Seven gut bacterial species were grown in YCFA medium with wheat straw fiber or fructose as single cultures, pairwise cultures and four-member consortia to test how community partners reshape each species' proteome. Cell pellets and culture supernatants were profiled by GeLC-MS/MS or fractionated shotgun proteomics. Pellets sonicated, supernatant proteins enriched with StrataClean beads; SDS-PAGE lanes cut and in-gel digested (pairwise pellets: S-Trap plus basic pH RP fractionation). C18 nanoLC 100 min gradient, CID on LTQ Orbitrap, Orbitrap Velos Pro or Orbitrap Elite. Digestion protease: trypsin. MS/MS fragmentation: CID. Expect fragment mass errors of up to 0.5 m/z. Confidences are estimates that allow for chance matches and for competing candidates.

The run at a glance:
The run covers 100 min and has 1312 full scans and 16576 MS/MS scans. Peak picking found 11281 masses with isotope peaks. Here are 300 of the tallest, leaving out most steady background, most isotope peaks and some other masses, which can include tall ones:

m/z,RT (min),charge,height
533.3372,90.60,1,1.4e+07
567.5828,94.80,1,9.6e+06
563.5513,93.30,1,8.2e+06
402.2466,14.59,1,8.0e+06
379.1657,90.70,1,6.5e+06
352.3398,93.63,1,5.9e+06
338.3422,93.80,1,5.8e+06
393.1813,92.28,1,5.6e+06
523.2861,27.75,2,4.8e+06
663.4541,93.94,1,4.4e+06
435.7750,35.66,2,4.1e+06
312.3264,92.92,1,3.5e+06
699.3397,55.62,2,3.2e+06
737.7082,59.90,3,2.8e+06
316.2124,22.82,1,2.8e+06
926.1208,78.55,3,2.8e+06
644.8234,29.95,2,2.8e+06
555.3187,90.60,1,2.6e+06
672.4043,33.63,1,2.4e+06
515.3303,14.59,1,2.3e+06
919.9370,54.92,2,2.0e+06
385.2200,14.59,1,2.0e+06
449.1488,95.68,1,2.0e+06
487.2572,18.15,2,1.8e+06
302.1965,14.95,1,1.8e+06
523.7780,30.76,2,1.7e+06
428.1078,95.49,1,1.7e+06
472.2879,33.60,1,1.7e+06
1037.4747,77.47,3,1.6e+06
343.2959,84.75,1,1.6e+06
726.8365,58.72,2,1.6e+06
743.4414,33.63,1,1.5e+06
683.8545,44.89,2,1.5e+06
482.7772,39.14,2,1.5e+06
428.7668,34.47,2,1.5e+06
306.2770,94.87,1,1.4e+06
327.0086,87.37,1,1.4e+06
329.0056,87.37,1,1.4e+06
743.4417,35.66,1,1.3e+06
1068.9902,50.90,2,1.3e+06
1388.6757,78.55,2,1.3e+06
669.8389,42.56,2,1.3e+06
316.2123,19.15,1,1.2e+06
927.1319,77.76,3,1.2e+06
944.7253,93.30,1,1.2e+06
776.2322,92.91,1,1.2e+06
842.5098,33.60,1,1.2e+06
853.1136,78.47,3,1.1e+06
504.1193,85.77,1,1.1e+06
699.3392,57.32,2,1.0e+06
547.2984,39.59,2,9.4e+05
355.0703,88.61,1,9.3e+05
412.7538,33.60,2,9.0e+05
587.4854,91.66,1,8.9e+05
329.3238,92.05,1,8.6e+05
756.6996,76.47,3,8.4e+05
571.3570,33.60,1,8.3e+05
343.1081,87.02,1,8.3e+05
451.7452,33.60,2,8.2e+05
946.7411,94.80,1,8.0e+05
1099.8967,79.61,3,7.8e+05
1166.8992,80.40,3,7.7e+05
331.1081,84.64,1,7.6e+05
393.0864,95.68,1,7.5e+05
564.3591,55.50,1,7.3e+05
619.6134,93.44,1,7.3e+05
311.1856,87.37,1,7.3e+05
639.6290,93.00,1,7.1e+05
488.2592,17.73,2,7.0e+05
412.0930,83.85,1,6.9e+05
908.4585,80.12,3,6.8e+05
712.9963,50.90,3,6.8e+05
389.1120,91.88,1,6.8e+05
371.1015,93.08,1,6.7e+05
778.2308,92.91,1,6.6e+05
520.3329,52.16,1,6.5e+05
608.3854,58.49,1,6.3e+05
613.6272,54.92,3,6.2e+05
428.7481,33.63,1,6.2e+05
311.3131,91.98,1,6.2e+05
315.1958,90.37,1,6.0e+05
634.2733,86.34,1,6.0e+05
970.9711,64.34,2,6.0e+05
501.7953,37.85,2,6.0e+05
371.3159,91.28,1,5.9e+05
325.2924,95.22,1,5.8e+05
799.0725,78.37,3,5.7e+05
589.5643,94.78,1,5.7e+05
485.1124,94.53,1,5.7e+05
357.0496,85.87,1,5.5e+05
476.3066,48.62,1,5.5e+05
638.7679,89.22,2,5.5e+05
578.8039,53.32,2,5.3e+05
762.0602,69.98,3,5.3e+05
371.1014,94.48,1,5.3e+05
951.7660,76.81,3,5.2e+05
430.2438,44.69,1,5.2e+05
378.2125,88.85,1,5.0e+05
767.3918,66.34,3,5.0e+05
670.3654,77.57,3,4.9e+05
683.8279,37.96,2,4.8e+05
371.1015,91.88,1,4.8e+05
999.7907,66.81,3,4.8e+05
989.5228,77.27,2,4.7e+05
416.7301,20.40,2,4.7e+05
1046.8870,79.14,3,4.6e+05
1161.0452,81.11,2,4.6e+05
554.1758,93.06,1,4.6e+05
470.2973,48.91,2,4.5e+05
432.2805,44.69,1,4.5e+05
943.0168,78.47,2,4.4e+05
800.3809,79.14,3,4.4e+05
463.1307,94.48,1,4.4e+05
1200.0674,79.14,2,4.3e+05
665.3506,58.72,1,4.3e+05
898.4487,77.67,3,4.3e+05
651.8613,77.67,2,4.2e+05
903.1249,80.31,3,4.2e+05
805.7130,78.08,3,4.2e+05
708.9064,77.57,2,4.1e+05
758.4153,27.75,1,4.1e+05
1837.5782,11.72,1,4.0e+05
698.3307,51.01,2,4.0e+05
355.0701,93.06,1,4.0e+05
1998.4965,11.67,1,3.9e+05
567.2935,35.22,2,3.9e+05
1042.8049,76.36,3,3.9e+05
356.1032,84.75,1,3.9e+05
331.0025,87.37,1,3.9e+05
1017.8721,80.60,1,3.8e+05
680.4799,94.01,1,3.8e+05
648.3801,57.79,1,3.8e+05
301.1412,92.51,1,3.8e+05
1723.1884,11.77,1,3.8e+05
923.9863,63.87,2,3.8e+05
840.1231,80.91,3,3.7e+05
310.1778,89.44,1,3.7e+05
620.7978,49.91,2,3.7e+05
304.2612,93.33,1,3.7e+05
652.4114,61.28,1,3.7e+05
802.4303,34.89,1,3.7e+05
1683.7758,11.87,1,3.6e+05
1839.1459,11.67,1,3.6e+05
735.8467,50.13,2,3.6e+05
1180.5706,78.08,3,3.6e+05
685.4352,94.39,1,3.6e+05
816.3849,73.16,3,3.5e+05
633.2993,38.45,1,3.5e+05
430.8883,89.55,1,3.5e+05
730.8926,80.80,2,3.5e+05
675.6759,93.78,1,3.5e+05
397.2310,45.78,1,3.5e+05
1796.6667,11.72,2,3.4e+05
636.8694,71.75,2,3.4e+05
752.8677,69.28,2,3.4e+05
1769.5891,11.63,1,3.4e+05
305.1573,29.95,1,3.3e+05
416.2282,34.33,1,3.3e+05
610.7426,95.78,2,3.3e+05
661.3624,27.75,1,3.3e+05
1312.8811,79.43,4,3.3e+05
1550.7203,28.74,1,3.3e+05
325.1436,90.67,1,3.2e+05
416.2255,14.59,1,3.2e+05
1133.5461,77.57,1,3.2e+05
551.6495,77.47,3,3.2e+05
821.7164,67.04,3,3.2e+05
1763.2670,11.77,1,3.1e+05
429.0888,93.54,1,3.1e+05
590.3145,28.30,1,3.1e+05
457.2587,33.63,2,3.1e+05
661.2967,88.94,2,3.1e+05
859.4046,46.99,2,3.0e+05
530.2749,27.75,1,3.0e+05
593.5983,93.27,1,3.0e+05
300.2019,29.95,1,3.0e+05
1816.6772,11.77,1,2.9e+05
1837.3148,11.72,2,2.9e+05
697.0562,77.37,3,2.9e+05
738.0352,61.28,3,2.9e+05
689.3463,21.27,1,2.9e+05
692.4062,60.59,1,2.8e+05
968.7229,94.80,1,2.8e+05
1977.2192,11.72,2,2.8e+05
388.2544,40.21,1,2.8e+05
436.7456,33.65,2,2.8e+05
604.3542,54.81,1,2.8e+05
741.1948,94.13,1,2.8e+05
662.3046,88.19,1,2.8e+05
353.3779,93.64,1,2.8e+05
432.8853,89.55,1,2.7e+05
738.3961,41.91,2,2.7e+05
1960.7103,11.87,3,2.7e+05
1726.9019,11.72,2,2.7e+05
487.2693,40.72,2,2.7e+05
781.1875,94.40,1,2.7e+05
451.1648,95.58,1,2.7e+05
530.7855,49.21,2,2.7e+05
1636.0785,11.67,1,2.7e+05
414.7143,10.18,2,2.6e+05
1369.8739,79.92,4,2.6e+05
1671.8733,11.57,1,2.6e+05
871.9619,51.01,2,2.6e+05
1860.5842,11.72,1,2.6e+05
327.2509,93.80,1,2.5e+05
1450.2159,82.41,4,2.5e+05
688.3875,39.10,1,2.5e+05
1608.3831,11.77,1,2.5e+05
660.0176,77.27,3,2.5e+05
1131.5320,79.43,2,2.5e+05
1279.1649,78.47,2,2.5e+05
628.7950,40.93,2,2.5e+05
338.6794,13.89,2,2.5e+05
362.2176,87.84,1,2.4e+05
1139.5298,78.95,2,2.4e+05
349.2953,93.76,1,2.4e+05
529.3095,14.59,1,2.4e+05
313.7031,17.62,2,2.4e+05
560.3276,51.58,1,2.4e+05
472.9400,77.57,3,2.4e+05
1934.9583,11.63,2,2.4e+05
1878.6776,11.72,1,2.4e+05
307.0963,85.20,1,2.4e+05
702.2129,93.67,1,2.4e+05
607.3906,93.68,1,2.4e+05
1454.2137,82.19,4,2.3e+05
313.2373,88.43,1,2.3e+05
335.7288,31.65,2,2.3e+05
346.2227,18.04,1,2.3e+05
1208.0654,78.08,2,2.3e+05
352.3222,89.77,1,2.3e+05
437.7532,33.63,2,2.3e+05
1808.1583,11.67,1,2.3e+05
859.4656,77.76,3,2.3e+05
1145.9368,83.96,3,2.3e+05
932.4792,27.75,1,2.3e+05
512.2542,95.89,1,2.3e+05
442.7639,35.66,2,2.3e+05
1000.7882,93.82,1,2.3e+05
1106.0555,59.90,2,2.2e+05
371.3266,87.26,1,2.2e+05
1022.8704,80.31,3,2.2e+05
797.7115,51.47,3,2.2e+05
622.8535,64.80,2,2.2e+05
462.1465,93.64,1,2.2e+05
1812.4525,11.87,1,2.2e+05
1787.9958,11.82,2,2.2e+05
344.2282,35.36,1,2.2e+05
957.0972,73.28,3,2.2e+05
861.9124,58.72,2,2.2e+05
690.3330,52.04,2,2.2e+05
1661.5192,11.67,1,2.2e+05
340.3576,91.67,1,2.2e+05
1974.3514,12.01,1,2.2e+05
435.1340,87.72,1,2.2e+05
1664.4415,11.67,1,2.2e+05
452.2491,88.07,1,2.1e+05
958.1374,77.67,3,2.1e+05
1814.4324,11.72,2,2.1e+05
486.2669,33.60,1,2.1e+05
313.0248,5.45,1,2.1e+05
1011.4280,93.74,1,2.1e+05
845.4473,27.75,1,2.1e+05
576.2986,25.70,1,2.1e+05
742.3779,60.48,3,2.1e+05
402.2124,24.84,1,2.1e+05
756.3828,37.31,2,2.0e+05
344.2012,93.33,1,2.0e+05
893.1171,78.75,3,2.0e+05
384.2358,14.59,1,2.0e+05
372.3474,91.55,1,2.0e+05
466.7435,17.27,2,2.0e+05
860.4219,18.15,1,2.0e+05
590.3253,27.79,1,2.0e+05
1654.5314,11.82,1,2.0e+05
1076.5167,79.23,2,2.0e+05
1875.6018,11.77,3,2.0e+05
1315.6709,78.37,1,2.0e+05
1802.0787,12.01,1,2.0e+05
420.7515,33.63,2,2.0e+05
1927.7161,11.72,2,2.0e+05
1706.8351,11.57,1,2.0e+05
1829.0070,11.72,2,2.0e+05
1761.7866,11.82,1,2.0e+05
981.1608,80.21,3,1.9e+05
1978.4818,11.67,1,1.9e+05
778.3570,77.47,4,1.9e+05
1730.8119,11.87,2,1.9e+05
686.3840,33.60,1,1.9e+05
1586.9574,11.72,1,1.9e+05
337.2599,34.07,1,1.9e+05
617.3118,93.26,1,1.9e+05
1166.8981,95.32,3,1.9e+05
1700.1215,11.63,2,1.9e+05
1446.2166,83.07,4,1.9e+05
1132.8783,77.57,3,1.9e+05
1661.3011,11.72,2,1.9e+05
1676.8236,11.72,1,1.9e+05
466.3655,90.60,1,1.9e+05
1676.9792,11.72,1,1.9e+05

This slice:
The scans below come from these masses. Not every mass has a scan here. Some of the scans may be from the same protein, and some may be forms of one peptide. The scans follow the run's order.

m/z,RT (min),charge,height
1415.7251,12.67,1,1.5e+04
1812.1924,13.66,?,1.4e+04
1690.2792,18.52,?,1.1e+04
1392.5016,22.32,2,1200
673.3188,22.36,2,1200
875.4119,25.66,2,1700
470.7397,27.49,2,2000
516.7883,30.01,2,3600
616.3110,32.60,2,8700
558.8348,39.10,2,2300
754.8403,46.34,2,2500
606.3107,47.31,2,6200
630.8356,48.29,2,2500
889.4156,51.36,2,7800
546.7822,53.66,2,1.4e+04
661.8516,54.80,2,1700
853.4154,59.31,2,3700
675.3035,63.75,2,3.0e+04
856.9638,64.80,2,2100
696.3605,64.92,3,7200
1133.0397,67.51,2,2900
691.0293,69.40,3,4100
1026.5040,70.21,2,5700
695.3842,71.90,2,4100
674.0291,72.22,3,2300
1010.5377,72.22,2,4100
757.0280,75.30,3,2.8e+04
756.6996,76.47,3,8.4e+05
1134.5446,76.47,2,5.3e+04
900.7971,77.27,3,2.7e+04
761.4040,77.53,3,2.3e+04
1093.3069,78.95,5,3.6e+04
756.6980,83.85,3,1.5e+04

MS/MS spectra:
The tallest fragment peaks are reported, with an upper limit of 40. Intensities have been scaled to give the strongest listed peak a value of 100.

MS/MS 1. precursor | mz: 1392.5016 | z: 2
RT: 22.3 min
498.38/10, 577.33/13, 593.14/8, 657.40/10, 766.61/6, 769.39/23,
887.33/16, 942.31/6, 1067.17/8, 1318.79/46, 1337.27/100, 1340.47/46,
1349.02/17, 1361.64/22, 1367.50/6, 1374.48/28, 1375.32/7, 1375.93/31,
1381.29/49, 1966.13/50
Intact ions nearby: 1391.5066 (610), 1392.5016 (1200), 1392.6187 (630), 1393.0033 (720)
Identified fragments: -
First choice: not identified

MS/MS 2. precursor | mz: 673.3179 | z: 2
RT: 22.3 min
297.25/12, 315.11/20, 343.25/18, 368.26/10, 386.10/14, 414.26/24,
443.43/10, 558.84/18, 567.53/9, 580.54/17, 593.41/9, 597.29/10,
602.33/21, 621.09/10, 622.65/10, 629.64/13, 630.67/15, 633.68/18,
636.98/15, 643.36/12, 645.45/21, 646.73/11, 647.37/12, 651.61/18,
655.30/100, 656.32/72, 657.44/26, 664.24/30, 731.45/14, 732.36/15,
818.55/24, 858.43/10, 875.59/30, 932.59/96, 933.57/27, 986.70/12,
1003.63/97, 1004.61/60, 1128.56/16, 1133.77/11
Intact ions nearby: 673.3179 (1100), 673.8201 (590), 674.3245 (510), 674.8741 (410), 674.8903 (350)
Identified fragments:
1003.63 → y11
932.59 → y10
1004.61 → y11 13C
875.59 → y9
933.57 → y10 13C
414.26 → b5
818.55 → y8
343.25 → b4
580.54 → y13(2+)
1128.56 → b13
731.45 → y7
597.29 → b8-H2O
443.43 → a6
First choice: ADGVAGGSGNNLDAK
P(correct): 0.99
Close rivals: none
Source protein: Zinc-ribbon domain-containing protein (SAMN02745229_00402, A0A1M5SU85, Butyrivibrio fibrisolvens)

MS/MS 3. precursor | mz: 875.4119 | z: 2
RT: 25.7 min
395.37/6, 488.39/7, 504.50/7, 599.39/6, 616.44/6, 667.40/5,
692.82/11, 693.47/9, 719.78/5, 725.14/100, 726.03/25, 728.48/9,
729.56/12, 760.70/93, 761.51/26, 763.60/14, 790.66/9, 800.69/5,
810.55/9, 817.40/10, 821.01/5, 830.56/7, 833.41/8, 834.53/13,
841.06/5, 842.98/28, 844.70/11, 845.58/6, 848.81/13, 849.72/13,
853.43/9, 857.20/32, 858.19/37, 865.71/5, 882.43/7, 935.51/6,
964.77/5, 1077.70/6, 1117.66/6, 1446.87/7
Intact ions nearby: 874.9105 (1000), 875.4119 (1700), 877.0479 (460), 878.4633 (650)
Identified fragments:
725.14 → y13(2+)
760.70 → y14(2+)
763.60 → y7
834.53 → y8
817.40 → y8-NH3
488.39 → y5
1446.87 → b13
616.44 → y6
599.39 → y6-NH3
First choice: TQAPQM[Oxidation]NQAFQNAGAR via the M+1 peak
P(correct): 0.85
Close rivals: something else, probability 0.15
Source protein: Zinc-ribbon domain-containing protein (SAMN02745229_00402, A0A1M5SU85, Butyrivibrio fibrisolvens)

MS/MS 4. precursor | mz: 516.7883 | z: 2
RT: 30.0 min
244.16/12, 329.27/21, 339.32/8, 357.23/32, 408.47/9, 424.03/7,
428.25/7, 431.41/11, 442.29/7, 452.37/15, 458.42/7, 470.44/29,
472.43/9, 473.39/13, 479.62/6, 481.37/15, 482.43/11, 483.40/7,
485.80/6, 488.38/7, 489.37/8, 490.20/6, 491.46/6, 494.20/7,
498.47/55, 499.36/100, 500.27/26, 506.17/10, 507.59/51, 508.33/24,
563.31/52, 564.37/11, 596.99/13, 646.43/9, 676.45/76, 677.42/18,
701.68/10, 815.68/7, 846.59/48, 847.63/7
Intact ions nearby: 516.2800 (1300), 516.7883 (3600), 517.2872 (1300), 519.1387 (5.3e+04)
Identified fragments:
676.45 → y8
563.31 → y7
507.59 → prec-H2O(2+)
846.59 → y10
357.23 → b4
470.44 → b5
329.27 → a4
677.42 → y8 13C
452.37 → b5-H2O
473.39 → y11(2+)
244.16 → b3
564.37 → y7 13C
701.68 → b8
506.17 → y6
489.37 → y6-NH3
339.32 → b4-H2O
847.63 → y10 13C
424.03 → y10(2+)
442.29 → a5
488.38 → y6-H2O
First choice: SVGIIGSSGAGK
P(correct): 0.99
Close rivals: none
Source protein: ABC-type bacteriocin/lantibiotic exporter, contains an N-terminal double-glycine peptidase domain (SAMN02745229_01321, A0A1M5XTT3, Butyrivibrio fibrisolvens)

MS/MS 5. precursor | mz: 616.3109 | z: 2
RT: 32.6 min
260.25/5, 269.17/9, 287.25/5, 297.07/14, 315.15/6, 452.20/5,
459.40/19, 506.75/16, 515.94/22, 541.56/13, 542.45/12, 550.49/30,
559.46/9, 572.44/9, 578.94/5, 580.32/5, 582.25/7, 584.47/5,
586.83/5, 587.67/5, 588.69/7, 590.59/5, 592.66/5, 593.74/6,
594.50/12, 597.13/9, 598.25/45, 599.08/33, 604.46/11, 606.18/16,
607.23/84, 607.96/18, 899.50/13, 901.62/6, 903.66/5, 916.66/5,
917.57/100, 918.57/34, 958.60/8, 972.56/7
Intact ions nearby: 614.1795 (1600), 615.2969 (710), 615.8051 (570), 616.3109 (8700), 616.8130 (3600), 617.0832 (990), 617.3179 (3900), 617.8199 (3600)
Identified fragments: -
First choice: unidentified

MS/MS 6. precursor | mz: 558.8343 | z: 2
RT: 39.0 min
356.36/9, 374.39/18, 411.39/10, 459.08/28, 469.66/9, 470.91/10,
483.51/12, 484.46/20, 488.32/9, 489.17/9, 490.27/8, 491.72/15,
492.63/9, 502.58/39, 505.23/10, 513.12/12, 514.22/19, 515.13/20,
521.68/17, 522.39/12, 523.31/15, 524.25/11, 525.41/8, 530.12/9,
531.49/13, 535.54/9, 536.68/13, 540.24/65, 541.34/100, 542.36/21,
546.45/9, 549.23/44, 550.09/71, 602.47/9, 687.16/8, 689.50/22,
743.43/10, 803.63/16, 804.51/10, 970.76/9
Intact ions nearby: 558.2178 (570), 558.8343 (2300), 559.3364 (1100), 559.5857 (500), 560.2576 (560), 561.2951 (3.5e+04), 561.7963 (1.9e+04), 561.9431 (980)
Identified fragments:
550.09 → prec-H2O(2+)
502.58 → y9(2+)
459.08 → y8(2+)
689.50 → y6
374.39 → y3
803.63 → y7
411.39 → b4-NH3
804.51 → y7 13C
743.43 → b7
970.76 → b9
356.36 → y3-H2O
602.47 → y5
First choice: ISLNSIDKVK
P(correct): 0.99
Close rivals: none
Source protein: PTS HPr component phosphorylation site (SAMN02745229_02080, A0A1M5Z8X4, Butyrivibrio fibrisolvens)

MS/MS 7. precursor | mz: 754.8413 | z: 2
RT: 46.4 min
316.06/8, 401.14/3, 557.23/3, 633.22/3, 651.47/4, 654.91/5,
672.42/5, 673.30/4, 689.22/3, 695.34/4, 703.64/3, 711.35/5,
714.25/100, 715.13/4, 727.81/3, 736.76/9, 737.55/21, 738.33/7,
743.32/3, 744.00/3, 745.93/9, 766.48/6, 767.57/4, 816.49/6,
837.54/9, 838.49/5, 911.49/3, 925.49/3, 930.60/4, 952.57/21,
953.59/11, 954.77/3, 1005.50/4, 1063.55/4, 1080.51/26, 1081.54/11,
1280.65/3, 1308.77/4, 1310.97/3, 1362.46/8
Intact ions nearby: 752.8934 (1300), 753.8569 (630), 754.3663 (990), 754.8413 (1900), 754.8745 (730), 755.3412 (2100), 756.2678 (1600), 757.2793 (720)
Identified fragments:
1080.51 → y9
952.57 → y8
953.59 → y8 13C
1081.54 → y9 13C
745.93 → prec-H2O(2+)
837.54 → y7
316.06 → b3
766.48 → y6
838.49 → y7 13C
654.91 → y11(2+)
672.42 → b6
1063.55 → y9-NH3
1308.77 → y11
1005.50 → b9
651.47 → y5
767.57 → y6 13C
743.32 → b7
557.23 → b5
First choice: AEDIQDADFEEVK
P(correct): 0.99
Close rivals: none
Source protein: Chaperone protein DnaK (dnaK, A0A1M7LKU0, Xylanibacter ruminicola)

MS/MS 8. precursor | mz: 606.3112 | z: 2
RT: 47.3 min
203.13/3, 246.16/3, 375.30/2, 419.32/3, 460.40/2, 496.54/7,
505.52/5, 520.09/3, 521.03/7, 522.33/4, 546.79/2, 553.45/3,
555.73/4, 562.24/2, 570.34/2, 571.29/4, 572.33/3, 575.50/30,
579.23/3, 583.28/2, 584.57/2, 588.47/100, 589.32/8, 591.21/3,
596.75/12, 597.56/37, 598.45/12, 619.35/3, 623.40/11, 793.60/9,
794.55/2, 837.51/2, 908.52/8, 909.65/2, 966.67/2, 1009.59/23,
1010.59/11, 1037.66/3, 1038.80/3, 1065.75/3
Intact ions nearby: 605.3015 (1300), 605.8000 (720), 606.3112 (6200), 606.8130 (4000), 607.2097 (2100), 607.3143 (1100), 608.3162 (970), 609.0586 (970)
Identified fragments:
597.56 → prec-H2O(2+)
1009.59 → y9
1010.59 → y9 13C
623.40 → y5
793.60 → y7
908.52 → y8
522.33 → y4
571.29 → b6-H2O
203.13 → b2
419.32 → b4
1037.66 → a10
246.16 → y2
837.51 → b8
375.30 → y3
546.79 → y10-H2O(2+)
794.55 → y7 13C
909.65 → y8 13C
First choice: TTTDGITFEVK
P(correct): 0.99
Close rivals: none
Source protein: Zinc-ribbon domain-containing protein (SAMN02745229_03081, A0A1M6B3I8, Butyrivibrio fibrisolvens)

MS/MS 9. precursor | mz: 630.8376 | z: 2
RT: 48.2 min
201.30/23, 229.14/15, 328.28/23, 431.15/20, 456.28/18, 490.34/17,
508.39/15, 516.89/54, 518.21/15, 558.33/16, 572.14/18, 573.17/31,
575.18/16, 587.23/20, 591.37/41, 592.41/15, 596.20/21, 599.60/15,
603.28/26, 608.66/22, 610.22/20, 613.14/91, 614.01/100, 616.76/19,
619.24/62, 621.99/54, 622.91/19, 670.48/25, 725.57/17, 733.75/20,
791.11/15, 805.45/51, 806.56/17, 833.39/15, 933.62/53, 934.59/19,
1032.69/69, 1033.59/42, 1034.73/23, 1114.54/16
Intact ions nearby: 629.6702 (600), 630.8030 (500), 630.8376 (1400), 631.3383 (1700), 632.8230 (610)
Identified fragments:
1032.69 → y9
621.99 → prec-H2O(2+)
516.89 → y9(2+)
933.62 → y8
805.45 → y7
1033.59 → y9 13C
591.37 → y5
670.48 → b6
328.28 → b3
201.30 → a2
934.59 → y8 13C
456.28 → b4
806.56 → y7 13C
490.34 → y4
1114.54 → b10
229.14 → b2
592.41 → y5 13C
First choice: VEVQDVTELTK
P(correct): 0.99
Close rivals: none
Source protein: HPr Serine kinase C-terminal domain-containing protein (SAMN02745229_01601, A0A1M5YMV4, Butyrivibrio fibrisolvens)

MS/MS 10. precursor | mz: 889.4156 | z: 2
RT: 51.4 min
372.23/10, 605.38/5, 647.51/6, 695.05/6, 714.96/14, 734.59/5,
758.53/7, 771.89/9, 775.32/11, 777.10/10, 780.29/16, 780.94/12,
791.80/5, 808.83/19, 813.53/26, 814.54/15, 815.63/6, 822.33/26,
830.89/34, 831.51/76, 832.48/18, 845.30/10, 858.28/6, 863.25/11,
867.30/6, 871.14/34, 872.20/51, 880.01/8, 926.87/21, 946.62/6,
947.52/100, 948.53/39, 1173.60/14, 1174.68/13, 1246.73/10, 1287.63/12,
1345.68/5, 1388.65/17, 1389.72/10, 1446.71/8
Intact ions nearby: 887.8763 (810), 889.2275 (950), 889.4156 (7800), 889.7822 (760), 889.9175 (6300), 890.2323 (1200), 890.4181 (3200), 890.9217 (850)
Identified fragments:
947.52 → b9
831.51 → y8
948.53 → b9 13C
830.89 → b16(2+)
832.48 → b8
1388.65 → b13
1173.60 → b11
1174.68 → b11 13C
1287.63 → b12
775.32 → b7
1246.73 → y12
1389.72 → b13 13C
372.23 → y4-H2O
758.53 → b7-NH3
946.62 → y9
647.51 → b6
695.05 → b13(2+)
1345.68 → y13
605.38 → y6
First choice: IGFDVDKGDPENTGNTV
P(correct): 0.99
Close rivals: none
Source protein: Glycosyltransferase involved in cell wall bisynthesis (SAMN02745229_02755, A0A1M5ZW66, Butyrivibrio fibrisolvens)

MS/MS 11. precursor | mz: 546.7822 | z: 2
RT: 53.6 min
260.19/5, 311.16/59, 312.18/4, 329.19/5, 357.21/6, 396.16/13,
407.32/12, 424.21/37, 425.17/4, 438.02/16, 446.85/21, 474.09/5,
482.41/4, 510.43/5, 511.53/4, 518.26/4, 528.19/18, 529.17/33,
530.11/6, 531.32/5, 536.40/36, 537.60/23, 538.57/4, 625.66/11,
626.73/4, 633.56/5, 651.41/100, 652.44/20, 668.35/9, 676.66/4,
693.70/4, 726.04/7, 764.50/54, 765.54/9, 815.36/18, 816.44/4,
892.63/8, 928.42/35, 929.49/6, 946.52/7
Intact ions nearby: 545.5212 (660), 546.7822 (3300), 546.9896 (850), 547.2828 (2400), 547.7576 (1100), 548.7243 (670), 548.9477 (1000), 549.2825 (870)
Identified fragments:
651.41 → y5
311.16 → b3-H2O
764.50 → y6
424.21 → b4-H2O
536.40 → y4
928.42 → b8-H2O
446.85 → y7(2+)
652.44 → y5 13C
815.36 → b7-H2O
438.02 → y7-H2O(2+)
407.32 → y3
765.54 → y6 13C
668.35 → b6-H2O
892.63 → y7
329.19 → b3
260.19 → y2
482.41 → y8(2+)
First choice: EAQLDEFIK
P(correct): 0.99
Close rivals: none
Source protein: ABC-type bacteriocin/lantibiotic exporter, contains an N-terminal double-glycine peptidase domain (SAMN02745229_01321, A0A1M5XTT3, Butyrivibrio fibrisolvens)

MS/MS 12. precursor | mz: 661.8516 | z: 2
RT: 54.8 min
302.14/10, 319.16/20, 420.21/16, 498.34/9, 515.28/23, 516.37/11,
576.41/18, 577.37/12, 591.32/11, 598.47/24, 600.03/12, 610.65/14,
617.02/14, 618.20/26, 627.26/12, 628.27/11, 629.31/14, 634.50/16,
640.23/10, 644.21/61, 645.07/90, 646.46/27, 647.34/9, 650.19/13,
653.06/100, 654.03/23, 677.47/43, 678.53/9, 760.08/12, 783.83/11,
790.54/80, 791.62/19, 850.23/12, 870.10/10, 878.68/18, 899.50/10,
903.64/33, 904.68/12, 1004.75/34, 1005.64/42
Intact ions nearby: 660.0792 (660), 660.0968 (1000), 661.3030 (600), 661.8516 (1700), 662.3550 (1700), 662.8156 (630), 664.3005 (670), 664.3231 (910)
Identified fragments:
653.06 → prec-H2O(2+)
790.54 → y7
677.47 → y6
1004.75 → y9
903.64 → y8
646.46 → b6
515.28 → b5-H2O
319.16 → b3
791.62 → y7 13C
576.41 → y5
420.21 → b4
904.68 → y8 13C
302.14 → b3-NH3
678.53 → y6 13C
647.34 → b6 13C
First choice: NGFTILTDNTVK
P(correct): 0.90
Close rivals: none
Source protein: PH domain-containing protein (SAMN02745229_02514, A0A1M5ZP84, Butyrivibrio fibrisolvens)

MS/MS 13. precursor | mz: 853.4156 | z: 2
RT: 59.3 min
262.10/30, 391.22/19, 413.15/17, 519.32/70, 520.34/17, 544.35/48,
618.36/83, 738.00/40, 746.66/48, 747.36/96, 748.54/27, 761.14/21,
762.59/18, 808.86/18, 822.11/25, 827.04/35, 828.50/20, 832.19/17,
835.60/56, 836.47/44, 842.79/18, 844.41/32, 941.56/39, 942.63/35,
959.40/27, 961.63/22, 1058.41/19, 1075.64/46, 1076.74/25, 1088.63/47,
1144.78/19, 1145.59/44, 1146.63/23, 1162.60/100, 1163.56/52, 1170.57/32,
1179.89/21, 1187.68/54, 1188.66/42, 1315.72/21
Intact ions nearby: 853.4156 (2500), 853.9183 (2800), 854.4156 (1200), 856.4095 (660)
Identified fragments:
1162.60 → y10
747.36 → y6
618.36 → y5
519.32 → y4
1187.68 → b11
1163.56 → y10 13C
544.35 → b5
746.66 → y13(2+)
1088.63 → b10
1075.64 → y9
1188.66 → b11 13C
941.56 → b9-H2O
844.41 → prec-H2O(2+)
262.10 → y2
959.40 → b9
748.54 → y6 13C
1076.74 → y9 13C
961.63 → y8
1315.72 → b12
828.50 → b8-H2O
391.22 → y3
520.34 → y4 13C
413.15 → b4-H2O
First choice: DVTDLSNTLEVQESR
P(correct): 0.99
Close rivals: none
Source protein: FlgN protein (SAMN02745229_01859, A0A1M5YZT8, Butyrivibrio fibrisolvens)

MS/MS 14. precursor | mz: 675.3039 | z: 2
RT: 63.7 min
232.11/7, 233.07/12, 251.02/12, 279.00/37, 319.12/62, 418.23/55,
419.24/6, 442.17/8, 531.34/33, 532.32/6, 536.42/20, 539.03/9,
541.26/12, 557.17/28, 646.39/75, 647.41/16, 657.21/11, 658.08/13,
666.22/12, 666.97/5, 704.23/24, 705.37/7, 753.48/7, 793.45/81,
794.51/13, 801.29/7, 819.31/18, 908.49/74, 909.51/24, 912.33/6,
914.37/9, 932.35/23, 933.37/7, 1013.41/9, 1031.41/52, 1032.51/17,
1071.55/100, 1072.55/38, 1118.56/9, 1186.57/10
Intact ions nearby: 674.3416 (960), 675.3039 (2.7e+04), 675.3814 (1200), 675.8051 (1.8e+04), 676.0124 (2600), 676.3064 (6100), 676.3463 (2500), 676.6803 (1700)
Identified fragments:
1071.55 → y9
793.45 → y7
646.39 → y6
908.49 → y8
319.12 → y3
418.23 → y4
1031.41 → b8
1072.55 → y9 13C
279.00 → b2
531.34 → y5
557.17 → b4
704.23 → b5
909.51 → y8 13C
932.35 → b7
536.42 → y9(2+)
819.31 → b6
1032.51 → b8 13C
647.41 → y6 13C
794.51 → y7 13C
251.02 → a2
666.22 → prec-H2O(2+)
1186.57 → y10
914.37 → b7-H2O
1013.41 → b8-H2O
539.03 → b4-H2O
1118.56 → b9
442.17 → b3
705.37 → b5 13C
801.29 → b6-H2O
232.11 → y2
933.37 → b7 13C
419.24 → y4 13C
532.32 → y5 13C
First choice: YDYDFDLVSGR
P(correct): 0.99
Close rivals: none
Source protein: PTS HPr component phosphorylation site (SAMN02745229_02080, A0A1M5Z8X4, Butyrivibrio fibrisolvens)

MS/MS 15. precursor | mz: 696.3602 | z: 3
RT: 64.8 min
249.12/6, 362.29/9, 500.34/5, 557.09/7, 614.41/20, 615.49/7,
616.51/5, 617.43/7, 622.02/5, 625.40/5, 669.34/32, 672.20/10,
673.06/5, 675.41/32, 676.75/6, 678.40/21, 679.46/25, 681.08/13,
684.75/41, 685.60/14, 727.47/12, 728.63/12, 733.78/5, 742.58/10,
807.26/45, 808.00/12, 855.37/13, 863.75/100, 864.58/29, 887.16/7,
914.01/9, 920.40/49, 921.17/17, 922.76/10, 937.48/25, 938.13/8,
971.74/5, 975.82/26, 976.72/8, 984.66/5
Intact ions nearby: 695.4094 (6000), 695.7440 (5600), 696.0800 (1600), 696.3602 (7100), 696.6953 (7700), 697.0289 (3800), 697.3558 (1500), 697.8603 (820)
Identified fragments:
863.75 → y15(2+)
920.40 → y16(2+)
807.26 → y14(2+)
614.41 → y6
681.08 → b11(2+)
727.47 → y7
742.58 → y13(2+)
922.76 → b16(2+)
362.29 → b3
557.09 → y10(2+)
887.16 → b15(2+)
615.49 → y6 13C
249.12 → b2
500.34 → y5
984.66 → y9
First choice: M[Oxidation]TIIEELEKEQLNANAPK
P(correct): 0.99
Close rivals: none
Source protein: Large ribosomal subunit protein bL19 (rplS, A0A1M5TBX3, Butyrivibrio fibrisolvens)

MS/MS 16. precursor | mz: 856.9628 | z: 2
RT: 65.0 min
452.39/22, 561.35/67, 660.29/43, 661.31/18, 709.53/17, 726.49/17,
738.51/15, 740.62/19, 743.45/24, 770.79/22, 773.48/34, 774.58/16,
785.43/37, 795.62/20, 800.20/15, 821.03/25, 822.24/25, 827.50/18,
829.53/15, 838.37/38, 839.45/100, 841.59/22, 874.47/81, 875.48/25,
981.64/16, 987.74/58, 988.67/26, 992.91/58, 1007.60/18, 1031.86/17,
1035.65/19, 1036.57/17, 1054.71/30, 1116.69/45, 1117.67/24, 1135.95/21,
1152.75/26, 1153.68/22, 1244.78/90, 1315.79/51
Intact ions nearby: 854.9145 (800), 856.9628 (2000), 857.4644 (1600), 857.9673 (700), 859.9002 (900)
Identified fragments:
839.45 → b8
1244.78 → y10
874.47 → y7
561.35 → y4
987.74 → y8
1315.79 → y11
1116.69 → y9
660.29 → y5
773.48 → y6
1152.75 → b11
988.67 → y8 13C
875.48 → y7 13C
1117.67 → y9 13C
743.45 → y13(2+)
1153.68 → b11 13C
452.39 → b5-NH3
1035.65 → b10-H2O
661.31 → y5 13C
726.49 → b7
709.53 → b7-NH3
774.58 → y6 13C
800.20 → y14(2+)
First choice: NLGLAQEITLVQEER
P(correct): 0.99
Close rivals: none
Source protein: Diadenosine tetraphosphate (Ap4A) hydrolase (SAMN02745229_03431, A0A1M6D024, Butyrivibrio fibrisolvens)

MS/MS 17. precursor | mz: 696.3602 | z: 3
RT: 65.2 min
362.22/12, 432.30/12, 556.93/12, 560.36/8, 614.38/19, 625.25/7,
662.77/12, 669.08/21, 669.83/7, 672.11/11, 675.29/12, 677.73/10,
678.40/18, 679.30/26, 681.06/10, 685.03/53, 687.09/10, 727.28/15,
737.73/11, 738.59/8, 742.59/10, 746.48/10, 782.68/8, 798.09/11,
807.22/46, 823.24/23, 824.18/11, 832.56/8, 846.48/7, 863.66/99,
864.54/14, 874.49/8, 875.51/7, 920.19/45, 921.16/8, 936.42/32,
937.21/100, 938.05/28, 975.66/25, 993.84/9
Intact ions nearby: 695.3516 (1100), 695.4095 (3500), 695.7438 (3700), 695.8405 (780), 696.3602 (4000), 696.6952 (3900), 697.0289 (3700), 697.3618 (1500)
The same precursor as scan 15 and at about the same time. Shared peaks include scan 15's b11(2+), y6, y7, y10(2+), y13(2+), y14(2+), y15(2+) and y16(2+).
Identified fragments:
863.66 → y15(2+)
807.22 → y14(2+)
920.19 → y16(2+)
975.66 → b8
669.08 → y12-H2O(2+)
614.38 → y6
727.28 → y7
556.93 → y10(2+)
362.22 → b3
672.11 → b11-H2O(2+)
737.73 → b12(2+)
798.09 → y14-H2O(2+)
677.73 → y12(2+)
742.59 → y13(2+)
681.06 → b11(2+)
846.48 → b7
First choice: M[Oxidation]TIIEELEKEQLNANAPK
P(correct): 0.99
Close rivals: none
Source protein: Large ribosomal subunit protein bL19 (rplS, A0A1M5TBX3, Butyrivibrio fibrisolvens)

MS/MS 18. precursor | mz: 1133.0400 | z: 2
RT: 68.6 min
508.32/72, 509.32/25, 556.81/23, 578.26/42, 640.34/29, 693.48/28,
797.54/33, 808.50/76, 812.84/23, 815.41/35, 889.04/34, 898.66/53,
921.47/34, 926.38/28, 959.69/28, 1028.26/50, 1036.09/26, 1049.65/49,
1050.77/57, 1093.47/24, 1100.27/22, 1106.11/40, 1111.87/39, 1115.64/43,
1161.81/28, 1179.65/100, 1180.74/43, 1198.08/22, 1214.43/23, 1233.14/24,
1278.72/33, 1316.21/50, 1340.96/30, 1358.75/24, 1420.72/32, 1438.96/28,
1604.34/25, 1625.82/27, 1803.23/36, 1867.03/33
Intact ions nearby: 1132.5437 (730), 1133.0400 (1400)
Identified fragments: -
First choice: no reliable match

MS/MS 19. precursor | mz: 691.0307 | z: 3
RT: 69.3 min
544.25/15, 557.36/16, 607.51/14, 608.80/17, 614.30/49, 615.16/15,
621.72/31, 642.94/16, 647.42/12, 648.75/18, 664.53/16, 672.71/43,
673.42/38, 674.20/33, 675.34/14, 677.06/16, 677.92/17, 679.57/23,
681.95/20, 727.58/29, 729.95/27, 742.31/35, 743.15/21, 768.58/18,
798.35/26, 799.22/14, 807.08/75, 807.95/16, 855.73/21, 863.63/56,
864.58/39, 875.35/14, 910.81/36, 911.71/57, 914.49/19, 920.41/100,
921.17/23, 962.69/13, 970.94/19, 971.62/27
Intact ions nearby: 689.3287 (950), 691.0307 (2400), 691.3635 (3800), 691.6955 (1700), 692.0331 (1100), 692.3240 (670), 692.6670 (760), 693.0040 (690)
Compared with scan 15, the neutral mass is about 15.99 Da lighter. Shared peaks include that scan's y6, y7, y13(2+), y14(2+), y15(2+) and y16(2+).
Identified fragments:
920.41 → y16(2+)
807.08 → y14(2+)
863.63 → y15(2+)
614.30 → y6
742.31 → y13(2+)
621.72 → y11(2+)
727.58 → y7
855.73 → y8
970.94 → y17(2+)
677.92 → y12(2+)
615.16 → y6 13C
First choice: MTIIEELEKEQLNANAPK
P(correct): 0.99
Close rivals: none
Source protein: Large ribosomal subunit protein bL19 (rplS, A0A1M5TBX3, Butyrivibrio fibrisolvens)

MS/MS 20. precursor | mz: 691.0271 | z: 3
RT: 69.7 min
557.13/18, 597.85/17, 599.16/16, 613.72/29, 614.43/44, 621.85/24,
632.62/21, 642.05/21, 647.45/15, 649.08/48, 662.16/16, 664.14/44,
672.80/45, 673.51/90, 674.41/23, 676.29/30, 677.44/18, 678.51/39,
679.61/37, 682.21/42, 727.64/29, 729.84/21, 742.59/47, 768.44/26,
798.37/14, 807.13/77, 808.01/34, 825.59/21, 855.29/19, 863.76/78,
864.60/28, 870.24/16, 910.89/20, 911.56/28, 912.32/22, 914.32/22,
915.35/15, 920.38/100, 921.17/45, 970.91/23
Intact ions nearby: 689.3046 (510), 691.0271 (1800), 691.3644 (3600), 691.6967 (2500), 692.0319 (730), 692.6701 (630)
Same precursor as scan 19 and at about the same time. Recurring here: scan 19's y6, y13(2+), y14(2+), y15(2+), y16(2+) and y17(2+).
Identified fragments:
920.38 → y16(2+)
863.76 → y15(2+)
807.13 → y14(2+)
742.59 → y13(2+)
672.80 → b11(2+)
614.43 → y6
970.91 → y17(2+)
557.13 → y10(2+)
First choice: MTIIEELEKEQLNANAPK
P(correct): 0.99
Close rivals: none
Source protein: Large ribosomal subunit protein bL19 (rplS, A0A1M5TBX3, Butyrivibrio fibrisolvens)

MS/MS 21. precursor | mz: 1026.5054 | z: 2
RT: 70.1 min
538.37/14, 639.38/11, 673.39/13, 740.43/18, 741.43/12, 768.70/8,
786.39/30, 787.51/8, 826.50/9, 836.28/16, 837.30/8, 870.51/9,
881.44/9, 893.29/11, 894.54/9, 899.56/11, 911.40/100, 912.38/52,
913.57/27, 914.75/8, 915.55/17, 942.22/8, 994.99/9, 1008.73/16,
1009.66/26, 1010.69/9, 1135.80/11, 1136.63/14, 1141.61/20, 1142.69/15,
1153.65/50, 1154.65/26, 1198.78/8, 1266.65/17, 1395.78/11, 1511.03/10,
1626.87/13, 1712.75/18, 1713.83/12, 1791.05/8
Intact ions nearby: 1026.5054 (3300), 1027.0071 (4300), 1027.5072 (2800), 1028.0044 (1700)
Identified fragments:
911.40 → y8
912.38 → y8 13C
1153.65 → y10
786.39 → b7
1154.65 → y10 13C
1141.61 → b10
740.43 → y6
1712.75 → y15
1266.65 → y11
1142.69 → b10 13C
1136.63 → y10-NH3
538.37 → y4
1713.83 → y15 13C
899.56 → b8
1395.78 → y12 or b13-H2O
639.38 → y5 or b6-H2O
881.44 → b8-H2O
787.51 → b7 13C
1791.05 → b16
1198.78 → b11
First choice: ILISDDEIEIGNTTFEKD
P(correct): 0.99
Close rivals: none
Source protein: Zinc-ribbon domain-containing protein (SAMN02745229_00402, A0A1M5SU85, Butyrivibrio fibrisolvens)

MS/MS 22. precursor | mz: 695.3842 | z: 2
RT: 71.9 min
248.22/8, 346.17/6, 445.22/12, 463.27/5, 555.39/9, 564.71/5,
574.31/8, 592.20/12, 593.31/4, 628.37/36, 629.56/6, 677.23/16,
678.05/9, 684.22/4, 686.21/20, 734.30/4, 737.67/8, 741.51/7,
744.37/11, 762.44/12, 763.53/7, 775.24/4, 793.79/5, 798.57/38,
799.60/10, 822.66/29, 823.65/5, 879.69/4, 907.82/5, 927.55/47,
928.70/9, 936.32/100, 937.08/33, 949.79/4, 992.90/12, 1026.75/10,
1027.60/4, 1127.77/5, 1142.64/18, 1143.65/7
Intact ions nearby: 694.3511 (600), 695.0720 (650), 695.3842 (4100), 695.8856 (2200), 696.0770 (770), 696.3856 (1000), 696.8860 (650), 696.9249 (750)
Identified fragments:
927.55 → y9
798.57 → y8
628.37 → y6
686.21 → prec-H2O(2+)
1142.64 → b11
592.20 → b5
445.22 → b4-H2O
762.44 → b7
744.37 → b7-H2O
799.60 → y8 13C
1026.75 → y10
928.70 → y9 13C
555.39 → y11-H2O(2+)
574.31 → b5-H2O
248.22 → y2
1143.65 → b11 13C
741.51 → y7
763.53 → b7 13C
629.56 → y6 13C
346.17 → b3-H2O
463.27 → b4
1127.77 → y11
593.31 → b5 13C
734.30 → a7
1027.60 → y10 13C
First choice: DFTVEGLPVAITK
P(correct): 0.99
Close rivals: none
Source protein: Zinc-ribbon domain-containing protein (SAMN02745229_03081, A0A1M6B3I8, Butyrivibrio fibrisolvens)

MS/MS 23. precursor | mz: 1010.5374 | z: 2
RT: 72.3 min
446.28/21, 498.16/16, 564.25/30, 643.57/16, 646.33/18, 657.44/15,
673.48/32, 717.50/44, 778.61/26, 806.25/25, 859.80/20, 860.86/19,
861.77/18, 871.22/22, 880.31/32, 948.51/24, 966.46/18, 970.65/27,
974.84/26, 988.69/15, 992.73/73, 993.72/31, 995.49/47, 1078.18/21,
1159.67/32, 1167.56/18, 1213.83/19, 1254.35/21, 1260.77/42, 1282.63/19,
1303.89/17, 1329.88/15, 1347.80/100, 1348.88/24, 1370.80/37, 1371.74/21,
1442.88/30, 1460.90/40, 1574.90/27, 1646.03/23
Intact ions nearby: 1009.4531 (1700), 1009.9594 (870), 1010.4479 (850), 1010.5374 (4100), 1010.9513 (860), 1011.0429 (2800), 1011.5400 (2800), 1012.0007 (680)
Identified fragments:
1347.80 → y13
717.50 → y7
1260.77 → y12
1460.90 → y14
880.31 → y17(2+)
673.48 → b6
1159.67 → y11
1574.90 → y15 or b15
1348.88 → y13 13C
1646.03 → y16
871.22 → y17-H2O(2+)
446.28 → b4 or y4
646.33 → y6
1303.89 → b12
First choice: NFIANLSTNTNIASLDAIK
P(correct): 0.99
Close rivals: none
Source protein: Uncharacterized protein (SAMN02745229_03103, A0A1M6B9E2, Butyrivibrio fibrisolvens)

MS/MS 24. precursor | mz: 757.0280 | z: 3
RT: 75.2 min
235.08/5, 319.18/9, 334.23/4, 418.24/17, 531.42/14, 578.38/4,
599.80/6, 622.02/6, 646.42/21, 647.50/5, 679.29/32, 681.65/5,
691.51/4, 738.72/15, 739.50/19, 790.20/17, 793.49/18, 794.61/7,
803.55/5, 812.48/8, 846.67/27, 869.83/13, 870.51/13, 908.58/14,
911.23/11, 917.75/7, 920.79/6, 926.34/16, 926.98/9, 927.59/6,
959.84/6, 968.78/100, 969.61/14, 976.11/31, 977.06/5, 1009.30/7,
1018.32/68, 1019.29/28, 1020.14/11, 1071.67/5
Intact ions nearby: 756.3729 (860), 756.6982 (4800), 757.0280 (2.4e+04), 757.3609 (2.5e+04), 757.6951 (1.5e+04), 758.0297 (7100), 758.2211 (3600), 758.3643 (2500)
Relative to scan 14, the neutral mass is about 919.47 Da heavier. Recurring here: scan 14's y3, y4, y5, y6, y7, y8 and y9.
Identified fragments:
968.78 → y16(2+)
1018.32 → y17(2+)
679.29 → y17(3+)
976.11 → b16(2+)
846.67 → y14(2+)
646.42 → y6
739.50 → y12(2+)
793.49 → y7
418.24 → y4
790.20 → y13(2+)
926.34 → b15(2+)
531.42 → y5
908.58 → y8
869.83 → b14(2+)
911.23 → y15(2+)
319.18 → y3
812.48 → b13(2+)
794.61 → y7 13C
599.80 → b10(2+)
681.65 → b11(2+)
1071.67 → y9
647.50 → y6 13C
803.55 → b13-H2O(2+)
235.08 → b2
691.51 → b6
578.38 → b5
334.23 → b3
First choice: SFVN[Deamidated]EITKYDYDFDLVSGR
P(correct): 0.95
Close rivals: none
Source protein: PTS HPr component phosphorylation site (SAMN02745229_02080, A0A1M5Z8X4, Butyrivibrio fibrisolvens)

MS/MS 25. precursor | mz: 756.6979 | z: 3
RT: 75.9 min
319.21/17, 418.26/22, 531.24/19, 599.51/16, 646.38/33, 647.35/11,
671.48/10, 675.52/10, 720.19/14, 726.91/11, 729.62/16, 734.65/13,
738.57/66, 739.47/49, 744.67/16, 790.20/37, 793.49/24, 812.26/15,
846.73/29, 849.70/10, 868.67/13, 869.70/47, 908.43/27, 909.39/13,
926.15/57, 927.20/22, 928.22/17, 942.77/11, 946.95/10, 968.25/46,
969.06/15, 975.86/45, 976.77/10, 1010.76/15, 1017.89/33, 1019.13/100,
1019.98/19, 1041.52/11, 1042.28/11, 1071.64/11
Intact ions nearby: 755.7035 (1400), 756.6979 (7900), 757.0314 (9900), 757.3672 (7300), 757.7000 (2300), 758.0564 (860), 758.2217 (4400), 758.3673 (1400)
Compared with scan 24, the neutral mass is about 0.99 Da lighter. Recurring here: scan 24's y5, y6, y7, y8, y9, y13(2+), y14(2+) and y17(2+).
Identified fragments:
1019.13 → b17(2+)
738.57 → b12(2+)
926.15 → b15(2+)
869.70 → b14(2+)
968.25 → y16(2+)
975.86 → b16(2+)
790.20 → y13(2+)
646.38 → y6
1017.89 → y17(2+)
846.73 → y14(2+)
908.43 → y8
793.49 → y7
418.26 → y4
531.24 → y5
319.21 → y3
599.51 → b10(2+)
812.26 → b13(2+)
909.39 → y8 13C
647.35 → y6 13C
1071.64 → y9
675.52 → y11(2+)
First choice: SFVNEITKYDYDFDLVSGR
P(correct): 0.99
Close rivals: none
Source protein: PTS HPr component phosphorylation site (SAMN02745229_02080, A0A1M5Z8X4, Butyrivibrio fibrisolvens)

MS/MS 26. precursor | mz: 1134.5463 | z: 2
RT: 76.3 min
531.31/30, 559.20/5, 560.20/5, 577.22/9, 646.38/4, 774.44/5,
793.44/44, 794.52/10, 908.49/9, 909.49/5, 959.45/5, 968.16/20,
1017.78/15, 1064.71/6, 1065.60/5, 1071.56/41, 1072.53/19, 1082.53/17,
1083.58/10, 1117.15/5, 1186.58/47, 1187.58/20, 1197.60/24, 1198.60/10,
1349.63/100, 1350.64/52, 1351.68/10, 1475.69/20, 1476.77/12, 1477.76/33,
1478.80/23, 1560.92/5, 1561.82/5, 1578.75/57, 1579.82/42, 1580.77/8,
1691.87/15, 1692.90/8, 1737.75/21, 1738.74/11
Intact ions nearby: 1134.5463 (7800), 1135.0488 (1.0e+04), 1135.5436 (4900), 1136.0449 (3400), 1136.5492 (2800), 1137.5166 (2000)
The same neutral mass as scan 25, at another charge and at about the same time. The peaks in common include scan 25's y5, y6, y7, y8, y9, y16(2+) and y17(2+).
Identified fragments:
1349.63 → y11
1578.75 → y13
1350.64 → y11 13C
1186.58 → y10
793.44 → y7
1579.82 → y13 13C
1071.56 → y9
1477.76 → y12
531.31 → y5
1197.60 → b10
1478.80 → y12 13C
1737.75 → b14
1187.58 → y10 13C
968.16 → y16(2+)
1475.69 → b12
1072.53 → y9 13C
1082.53 → b9
1691.87 → y14
1017.78 → y17(2+)
1476.77 → b12 13C
1738.74 → b14 13C
1198.60 → b10 13C
794.52 → y7 13C
1083.58 → b9 13C
908.49 → y8
577.22 → b5
1692.90 → y14 13C
1064.71 → b9-H2O
774.44 → b7-NH3
559.20 → b5-H2O
1561.82 → y13-NH3
909.49 → y8 13C
1560.92 → y13-H2O
646.38 → y6
First choice: SFVNEITKYDYDFDLVSGR
P(correct): 0.99
Close rivals: none
Source protein: PTS HPr component phosphorylation site (SAMN02745229_02080, A0A1M5Z8X4, Butyrivibrio fibrisolvens)

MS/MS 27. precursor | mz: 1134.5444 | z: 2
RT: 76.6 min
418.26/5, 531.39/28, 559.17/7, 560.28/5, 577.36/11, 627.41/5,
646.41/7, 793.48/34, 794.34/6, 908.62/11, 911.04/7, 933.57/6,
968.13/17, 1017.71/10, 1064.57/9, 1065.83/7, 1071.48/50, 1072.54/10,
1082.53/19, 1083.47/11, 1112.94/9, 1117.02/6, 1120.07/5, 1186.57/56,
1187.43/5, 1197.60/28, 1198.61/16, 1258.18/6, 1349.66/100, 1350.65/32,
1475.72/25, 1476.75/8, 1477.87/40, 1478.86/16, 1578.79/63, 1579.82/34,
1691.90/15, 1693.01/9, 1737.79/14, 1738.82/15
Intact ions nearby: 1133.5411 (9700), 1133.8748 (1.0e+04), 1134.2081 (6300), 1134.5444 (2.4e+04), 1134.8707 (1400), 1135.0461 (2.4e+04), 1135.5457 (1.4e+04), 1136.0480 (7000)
Same neutral mass as scan 25, in a different charge state. Recurring here: scan 25's y4, y5, y6, y7, y8, y9, y16(2+) and y17(2+).
Identified fragments:
1349.66 → y11
1578.79 → y13
1186.57 → y10
1071.48 → y9
1477.87 → y12
1579.82 → y13 13C
793.48 → y7
1350.65 → y11 13C
531.39 → y5
1197.60 → b10
1475.72 → b12
1082.53 → b9
968.13 → y16(2+)
1198.61 → b10 13C
1478.86 → y12 13C
1691.90 → y14
1738.82 → b14 13C
1737.79 → b14
908.62 → y8
577.36 → b5
1083.47 → b9 13C
1072.54 → y9 13C
1017.71 → y17(2+)
1064.57 → b9-H2O
1693.01 → y14 13C
1476.75 → b12 13C
911.04 → y15(2+)
559.17 → b5-H2O
646.41 → y6
794.34 → y7 13C
1187.43 → y10 13C
418.26 → y4
First choice: SFVNEITKYDYDFDLVSGR
P(correct): 0.99
Close rivals: none
Source protein: PTS HPr component phosphorylation site (SAMN02745229_02080, A0A1M5Z8X4, Butyrivibrio fibrisolvens)

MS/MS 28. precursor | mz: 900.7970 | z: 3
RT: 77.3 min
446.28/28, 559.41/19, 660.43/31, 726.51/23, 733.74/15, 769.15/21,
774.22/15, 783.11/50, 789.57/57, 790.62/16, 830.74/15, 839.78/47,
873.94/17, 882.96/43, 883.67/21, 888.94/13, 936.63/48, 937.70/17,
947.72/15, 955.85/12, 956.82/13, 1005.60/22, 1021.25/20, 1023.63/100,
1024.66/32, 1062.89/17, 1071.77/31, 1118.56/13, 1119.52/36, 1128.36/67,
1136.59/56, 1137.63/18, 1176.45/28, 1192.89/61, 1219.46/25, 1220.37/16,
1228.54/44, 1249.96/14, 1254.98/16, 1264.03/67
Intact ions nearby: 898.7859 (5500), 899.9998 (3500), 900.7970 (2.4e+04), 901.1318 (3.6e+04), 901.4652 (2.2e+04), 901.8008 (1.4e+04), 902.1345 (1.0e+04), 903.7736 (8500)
Identified fragments:
1023.63 → y9
1128.36 → b20(2+)
1264.03 → b23(2+)
1192.89 → b21(2+)
789.57 → y7
1136.59 → y10
783.11 → b14(2+)
936.63 → y8
839.78 → b15(2+)
1228.54 → b22(2+)
882.96 → b16(2+)
1024.66 → y9 13C
1071.77 → b19(2+)
660.43 → y6
1176.45 → y21(2+)
446.28 → y4
1219.46 → b22-H2O(2+) or y22(2+)
726.51 → b13(2+)
1005.60 → y9-H2O or y18-H2O(2+)
1021.25 → b18(2+)
559.41 → y5
1137.63 → y10 13C
937.70 → y8 13C
873.94 → b16-H2O(2+)
790.62 → y7 13C
830.74 → b15-H2O(2+)
947.72 → b17-H2O(2+)
774.22 → b14-H2O(2+)
956.82 → b17(2+) or y17(2+)
First choice: VYSPIIDKGEADYIISFETLEAAR
P(correct): 0.99
Close rivals: none
Source protein: Indolepyruvate ferredoxin oxidoreductase beta subunit (SAMN02745229_02348, A0A1M5ZK05, Butyrivibrio fibrisolvens)

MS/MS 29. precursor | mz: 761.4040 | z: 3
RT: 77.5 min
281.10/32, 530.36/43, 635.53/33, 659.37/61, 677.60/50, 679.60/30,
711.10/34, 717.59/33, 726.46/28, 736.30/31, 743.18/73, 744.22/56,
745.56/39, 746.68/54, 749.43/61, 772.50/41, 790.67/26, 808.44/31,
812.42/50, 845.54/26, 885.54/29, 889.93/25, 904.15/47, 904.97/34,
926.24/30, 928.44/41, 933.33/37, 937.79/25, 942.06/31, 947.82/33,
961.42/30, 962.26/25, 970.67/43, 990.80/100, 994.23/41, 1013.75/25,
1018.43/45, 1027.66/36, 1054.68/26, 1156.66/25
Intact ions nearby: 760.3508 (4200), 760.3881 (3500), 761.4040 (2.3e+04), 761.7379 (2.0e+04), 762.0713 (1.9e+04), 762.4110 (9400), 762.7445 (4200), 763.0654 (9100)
Identified fragments:
990.80 → b17(2+)
659.37 → y5
812.42 → b14(2+)
970.67 → y16(2+)
530.36 → y4
772.50 → y6
928.44 → b8
635.53 → b11(2+)
885.54 → y7
1054.68 → b18(2+)
1013.75 → y8
1156.66 → b10
First choice: NDLTDQQIVEIQLIENIQR
P(correct): 0.99
Close rivals: none
Source protein: Chromosome partitioning protein, ParB family (SAMN02745229_03291, A0A1M6C7C2, Butyrivibrio fibrisolvens)

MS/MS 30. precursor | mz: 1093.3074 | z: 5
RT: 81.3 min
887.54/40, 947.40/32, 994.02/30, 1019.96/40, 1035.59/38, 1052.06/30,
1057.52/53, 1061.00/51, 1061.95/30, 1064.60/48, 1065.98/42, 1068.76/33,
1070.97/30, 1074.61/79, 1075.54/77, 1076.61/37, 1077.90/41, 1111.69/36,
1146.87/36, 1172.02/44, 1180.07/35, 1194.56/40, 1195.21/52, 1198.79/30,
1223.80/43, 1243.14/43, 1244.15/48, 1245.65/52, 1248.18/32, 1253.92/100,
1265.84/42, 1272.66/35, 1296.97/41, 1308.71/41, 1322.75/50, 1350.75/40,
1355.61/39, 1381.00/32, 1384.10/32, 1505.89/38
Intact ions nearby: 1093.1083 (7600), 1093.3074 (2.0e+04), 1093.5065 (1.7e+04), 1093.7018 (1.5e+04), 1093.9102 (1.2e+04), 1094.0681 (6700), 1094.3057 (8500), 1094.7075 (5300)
Identified fragments: -
First choice: no peptide assigned

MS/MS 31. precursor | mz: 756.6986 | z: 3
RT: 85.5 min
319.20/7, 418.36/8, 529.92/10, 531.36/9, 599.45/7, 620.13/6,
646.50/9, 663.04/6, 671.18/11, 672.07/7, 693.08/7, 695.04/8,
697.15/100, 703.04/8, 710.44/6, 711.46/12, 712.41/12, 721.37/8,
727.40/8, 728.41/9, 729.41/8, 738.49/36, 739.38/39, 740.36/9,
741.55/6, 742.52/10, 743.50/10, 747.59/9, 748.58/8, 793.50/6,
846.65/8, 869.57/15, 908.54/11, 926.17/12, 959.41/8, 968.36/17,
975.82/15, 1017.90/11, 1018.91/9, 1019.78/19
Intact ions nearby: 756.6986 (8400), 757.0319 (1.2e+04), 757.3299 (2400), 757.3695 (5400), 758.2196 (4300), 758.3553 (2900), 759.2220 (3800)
The same neutral mass as scan 27, in a different charge state, but 9 min later. Recurring here: scan 27's y4, y5, y6, y7, y8, y16(2+) and y17(2+).
Identified fragments:
739.38 → y12(2+)
738.49 → b12(2+)
968.36 → y16(2+)
975.82 → b16(2+)
869.57 → b14(2+)
926.17 → b15(2+)
908.54 → y8
1017.90 → y17(2+)
646.50 → y6
531.36 → y5
846.65 → y14(2+)
418.36 → y4
599.45 → b10(2+)
319.20 → y3
793.50 → y7
First choice: SFVNEITKYDYDFDLVSGR
P(correct): 0.99
Close rivals: none
Source protein: PTS HPr component phosphorylation site (SAMN02745229_02080, A0A1M5Z8X4, Butyrivibrio fibrisolvens)

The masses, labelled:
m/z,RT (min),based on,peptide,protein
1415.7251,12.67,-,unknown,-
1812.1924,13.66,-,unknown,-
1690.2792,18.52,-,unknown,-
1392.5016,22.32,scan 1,unknown,-
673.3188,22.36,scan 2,ADGVAGGSGNNLDAK,Zinc-ribbon domain-containing protein (A0A1M5SU85)
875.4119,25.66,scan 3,TQAPQM[Oxidation]NQAFQNAGAR via the M+1 peak,Zinc-ribbon domain-containing protein (A0A1M5SU85)
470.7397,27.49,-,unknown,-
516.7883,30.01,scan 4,SVGIIGSSGAGK,"ABC-type bacteriocin/lantibiotic exporter, contains an N-terminal double-glycine peptidase domain (A0A1M5XTT3)"
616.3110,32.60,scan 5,unknown,-
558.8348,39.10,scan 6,ISLNSIDKVK,PTS HPr component phosphorylation site (A0A1M5Z8X4)
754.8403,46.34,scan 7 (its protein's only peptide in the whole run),AEDIQDADFEEVK,dnaK (rests on one peptide)
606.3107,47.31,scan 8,TTTDGITFEVK,Zinc-ribbon domain-containing protein (A0A1M6B3I8)
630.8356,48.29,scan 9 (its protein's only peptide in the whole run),VEVQDVTELTK,HPr Serine kinase C-terminal domain-containing protein (A0A1M5YMV4) (rests on one peptide)
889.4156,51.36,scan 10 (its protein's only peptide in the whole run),IGFDVDKGDPENTGNTV,Glycosyltransferase involved in cell wall bisynthesis (A0A1M5ZW66) (rests on one peptide)
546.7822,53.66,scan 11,EAQLDEFIK,"ABC-type bacteriocin/lantibiotic exporter, contains an N-terminal double-glycine peptidase domain (A0A1M5XTT3)"
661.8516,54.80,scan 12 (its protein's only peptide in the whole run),NGFTILTDNTVK,PH domain-containing protein (A0A1M5ZP84) (rests on one peptide)
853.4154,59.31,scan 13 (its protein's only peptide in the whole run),DVTDLSNTLEVQESR,FlgN protein (A0A1M5YZT8) (rests on one peptide)
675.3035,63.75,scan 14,YDYDFDLVSGR,PTS HPr component phosphorylation site (A0A1M5Z8X4)
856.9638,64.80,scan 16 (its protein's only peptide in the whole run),NLGLAQEITLVQEER,Diadenosine tetraphosphate (Ap4A) hydrolase (A0A1M6D024) (rests on one peptide)
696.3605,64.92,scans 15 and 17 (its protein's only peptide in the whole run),M[Oxidation]TIIEELEKEQLNANAPK,rplS (rests on one peptide)
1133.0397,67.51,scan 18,unknown,-
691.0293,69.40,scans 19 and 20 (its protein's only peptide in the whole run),MTIIEELEKEQLNANAPK,rplS (rests on one peptide)
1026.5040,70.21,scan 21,ILISDDEIEIGNTTFEKD,Zinc-ribbon domain-containing protein (A0A1M5SU85)
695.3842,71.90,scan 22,DFTVEGLPVAITK,Zinc-ribbon domain-containing protein (A0A1M6B3I8)
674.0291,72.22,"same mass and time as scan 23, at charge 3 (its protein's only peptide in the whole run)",NFIANLSTNTNIASLDAIK,Uncharacterized protein (A0A1M6B9E2) (rests on one peptide)
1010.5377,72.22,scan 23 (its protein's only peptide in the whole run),NFIANLSTNTNIASLDAIK,Uncharacterized protein (A0A1M6B9E2) (rests on one peptide)
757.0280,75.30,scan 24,SFVN[Deamidated]EITKYDYDFDLVSGR,PTS HPr component phosphorylation site (A0A1M5Z8X4)
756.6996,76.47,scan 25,SFVNEITKYDYDFDLVSGR,PTS HPr component phosphorylation site (A0A1M5Z8X4)
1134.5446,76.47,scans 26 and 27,SFVNEITKYDYDFDLVSGR,PTS HPr component phosphorylation site (A0A1M5Z8X4)
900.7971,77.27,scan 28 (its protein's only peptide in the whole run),VYSPIIDKGEADYIISFETLEAAR,Indolepyruvate ferredoxin oxidoreductase beta subunit (A0A1M5ZK05) (rests on one peptide)
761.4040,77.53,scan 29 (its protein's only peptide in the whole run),NDLTDQQIVEIQLIENIQR,"Chromosome partitioning protein, ParB family (A0A1M6C7C2) (rests on one peptide)"
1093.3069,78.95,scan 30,unknown,-
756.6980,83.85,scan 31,SFVNEITKYDYDFDLVSGR,PTS HPr component phosphorylation site (A0A1M5Z8X4)

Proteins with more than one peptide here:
- Scans 2, 3 and 21: 3 peptides of Zinc-ribbon domain-containing protein (SAMN02745229_00402, A0A1M5SU85, Butyrivibrio fibrisolvens). These scans cover residues 28-58 and 270-287 of its 287 residues.
- Scans 4 and 11: 2 peptides of ABC-type bacteriocin/lantibiotic exporter, contains an N-terminal double-glycine peptidase domain (SAMN02745229_01321, A0A1M5XTT3, Butyrivibrio fibrisolvens). These scans cover residues 413-424 and 498-506 of its 610 residues.
- Scans 6, 14, 24, 25, 26, 27 and 31: 3 peptides of PTS HPr component phosphorylation site (SAMN02745229_02080, A0A1M5Z8X4, Butyrivibrio fibrisolvens). These scans cover residues 6-34 of its 76 residues.
- Scans 8 and 22: 2 peptides of Zinc-ribbon domain-containing protein (SAMN02745229_03081, A0A1M6B3I8, Butyrivibrio fibrisolvens). These scans cover residues 211-221 and 316-328 of its 536 residues.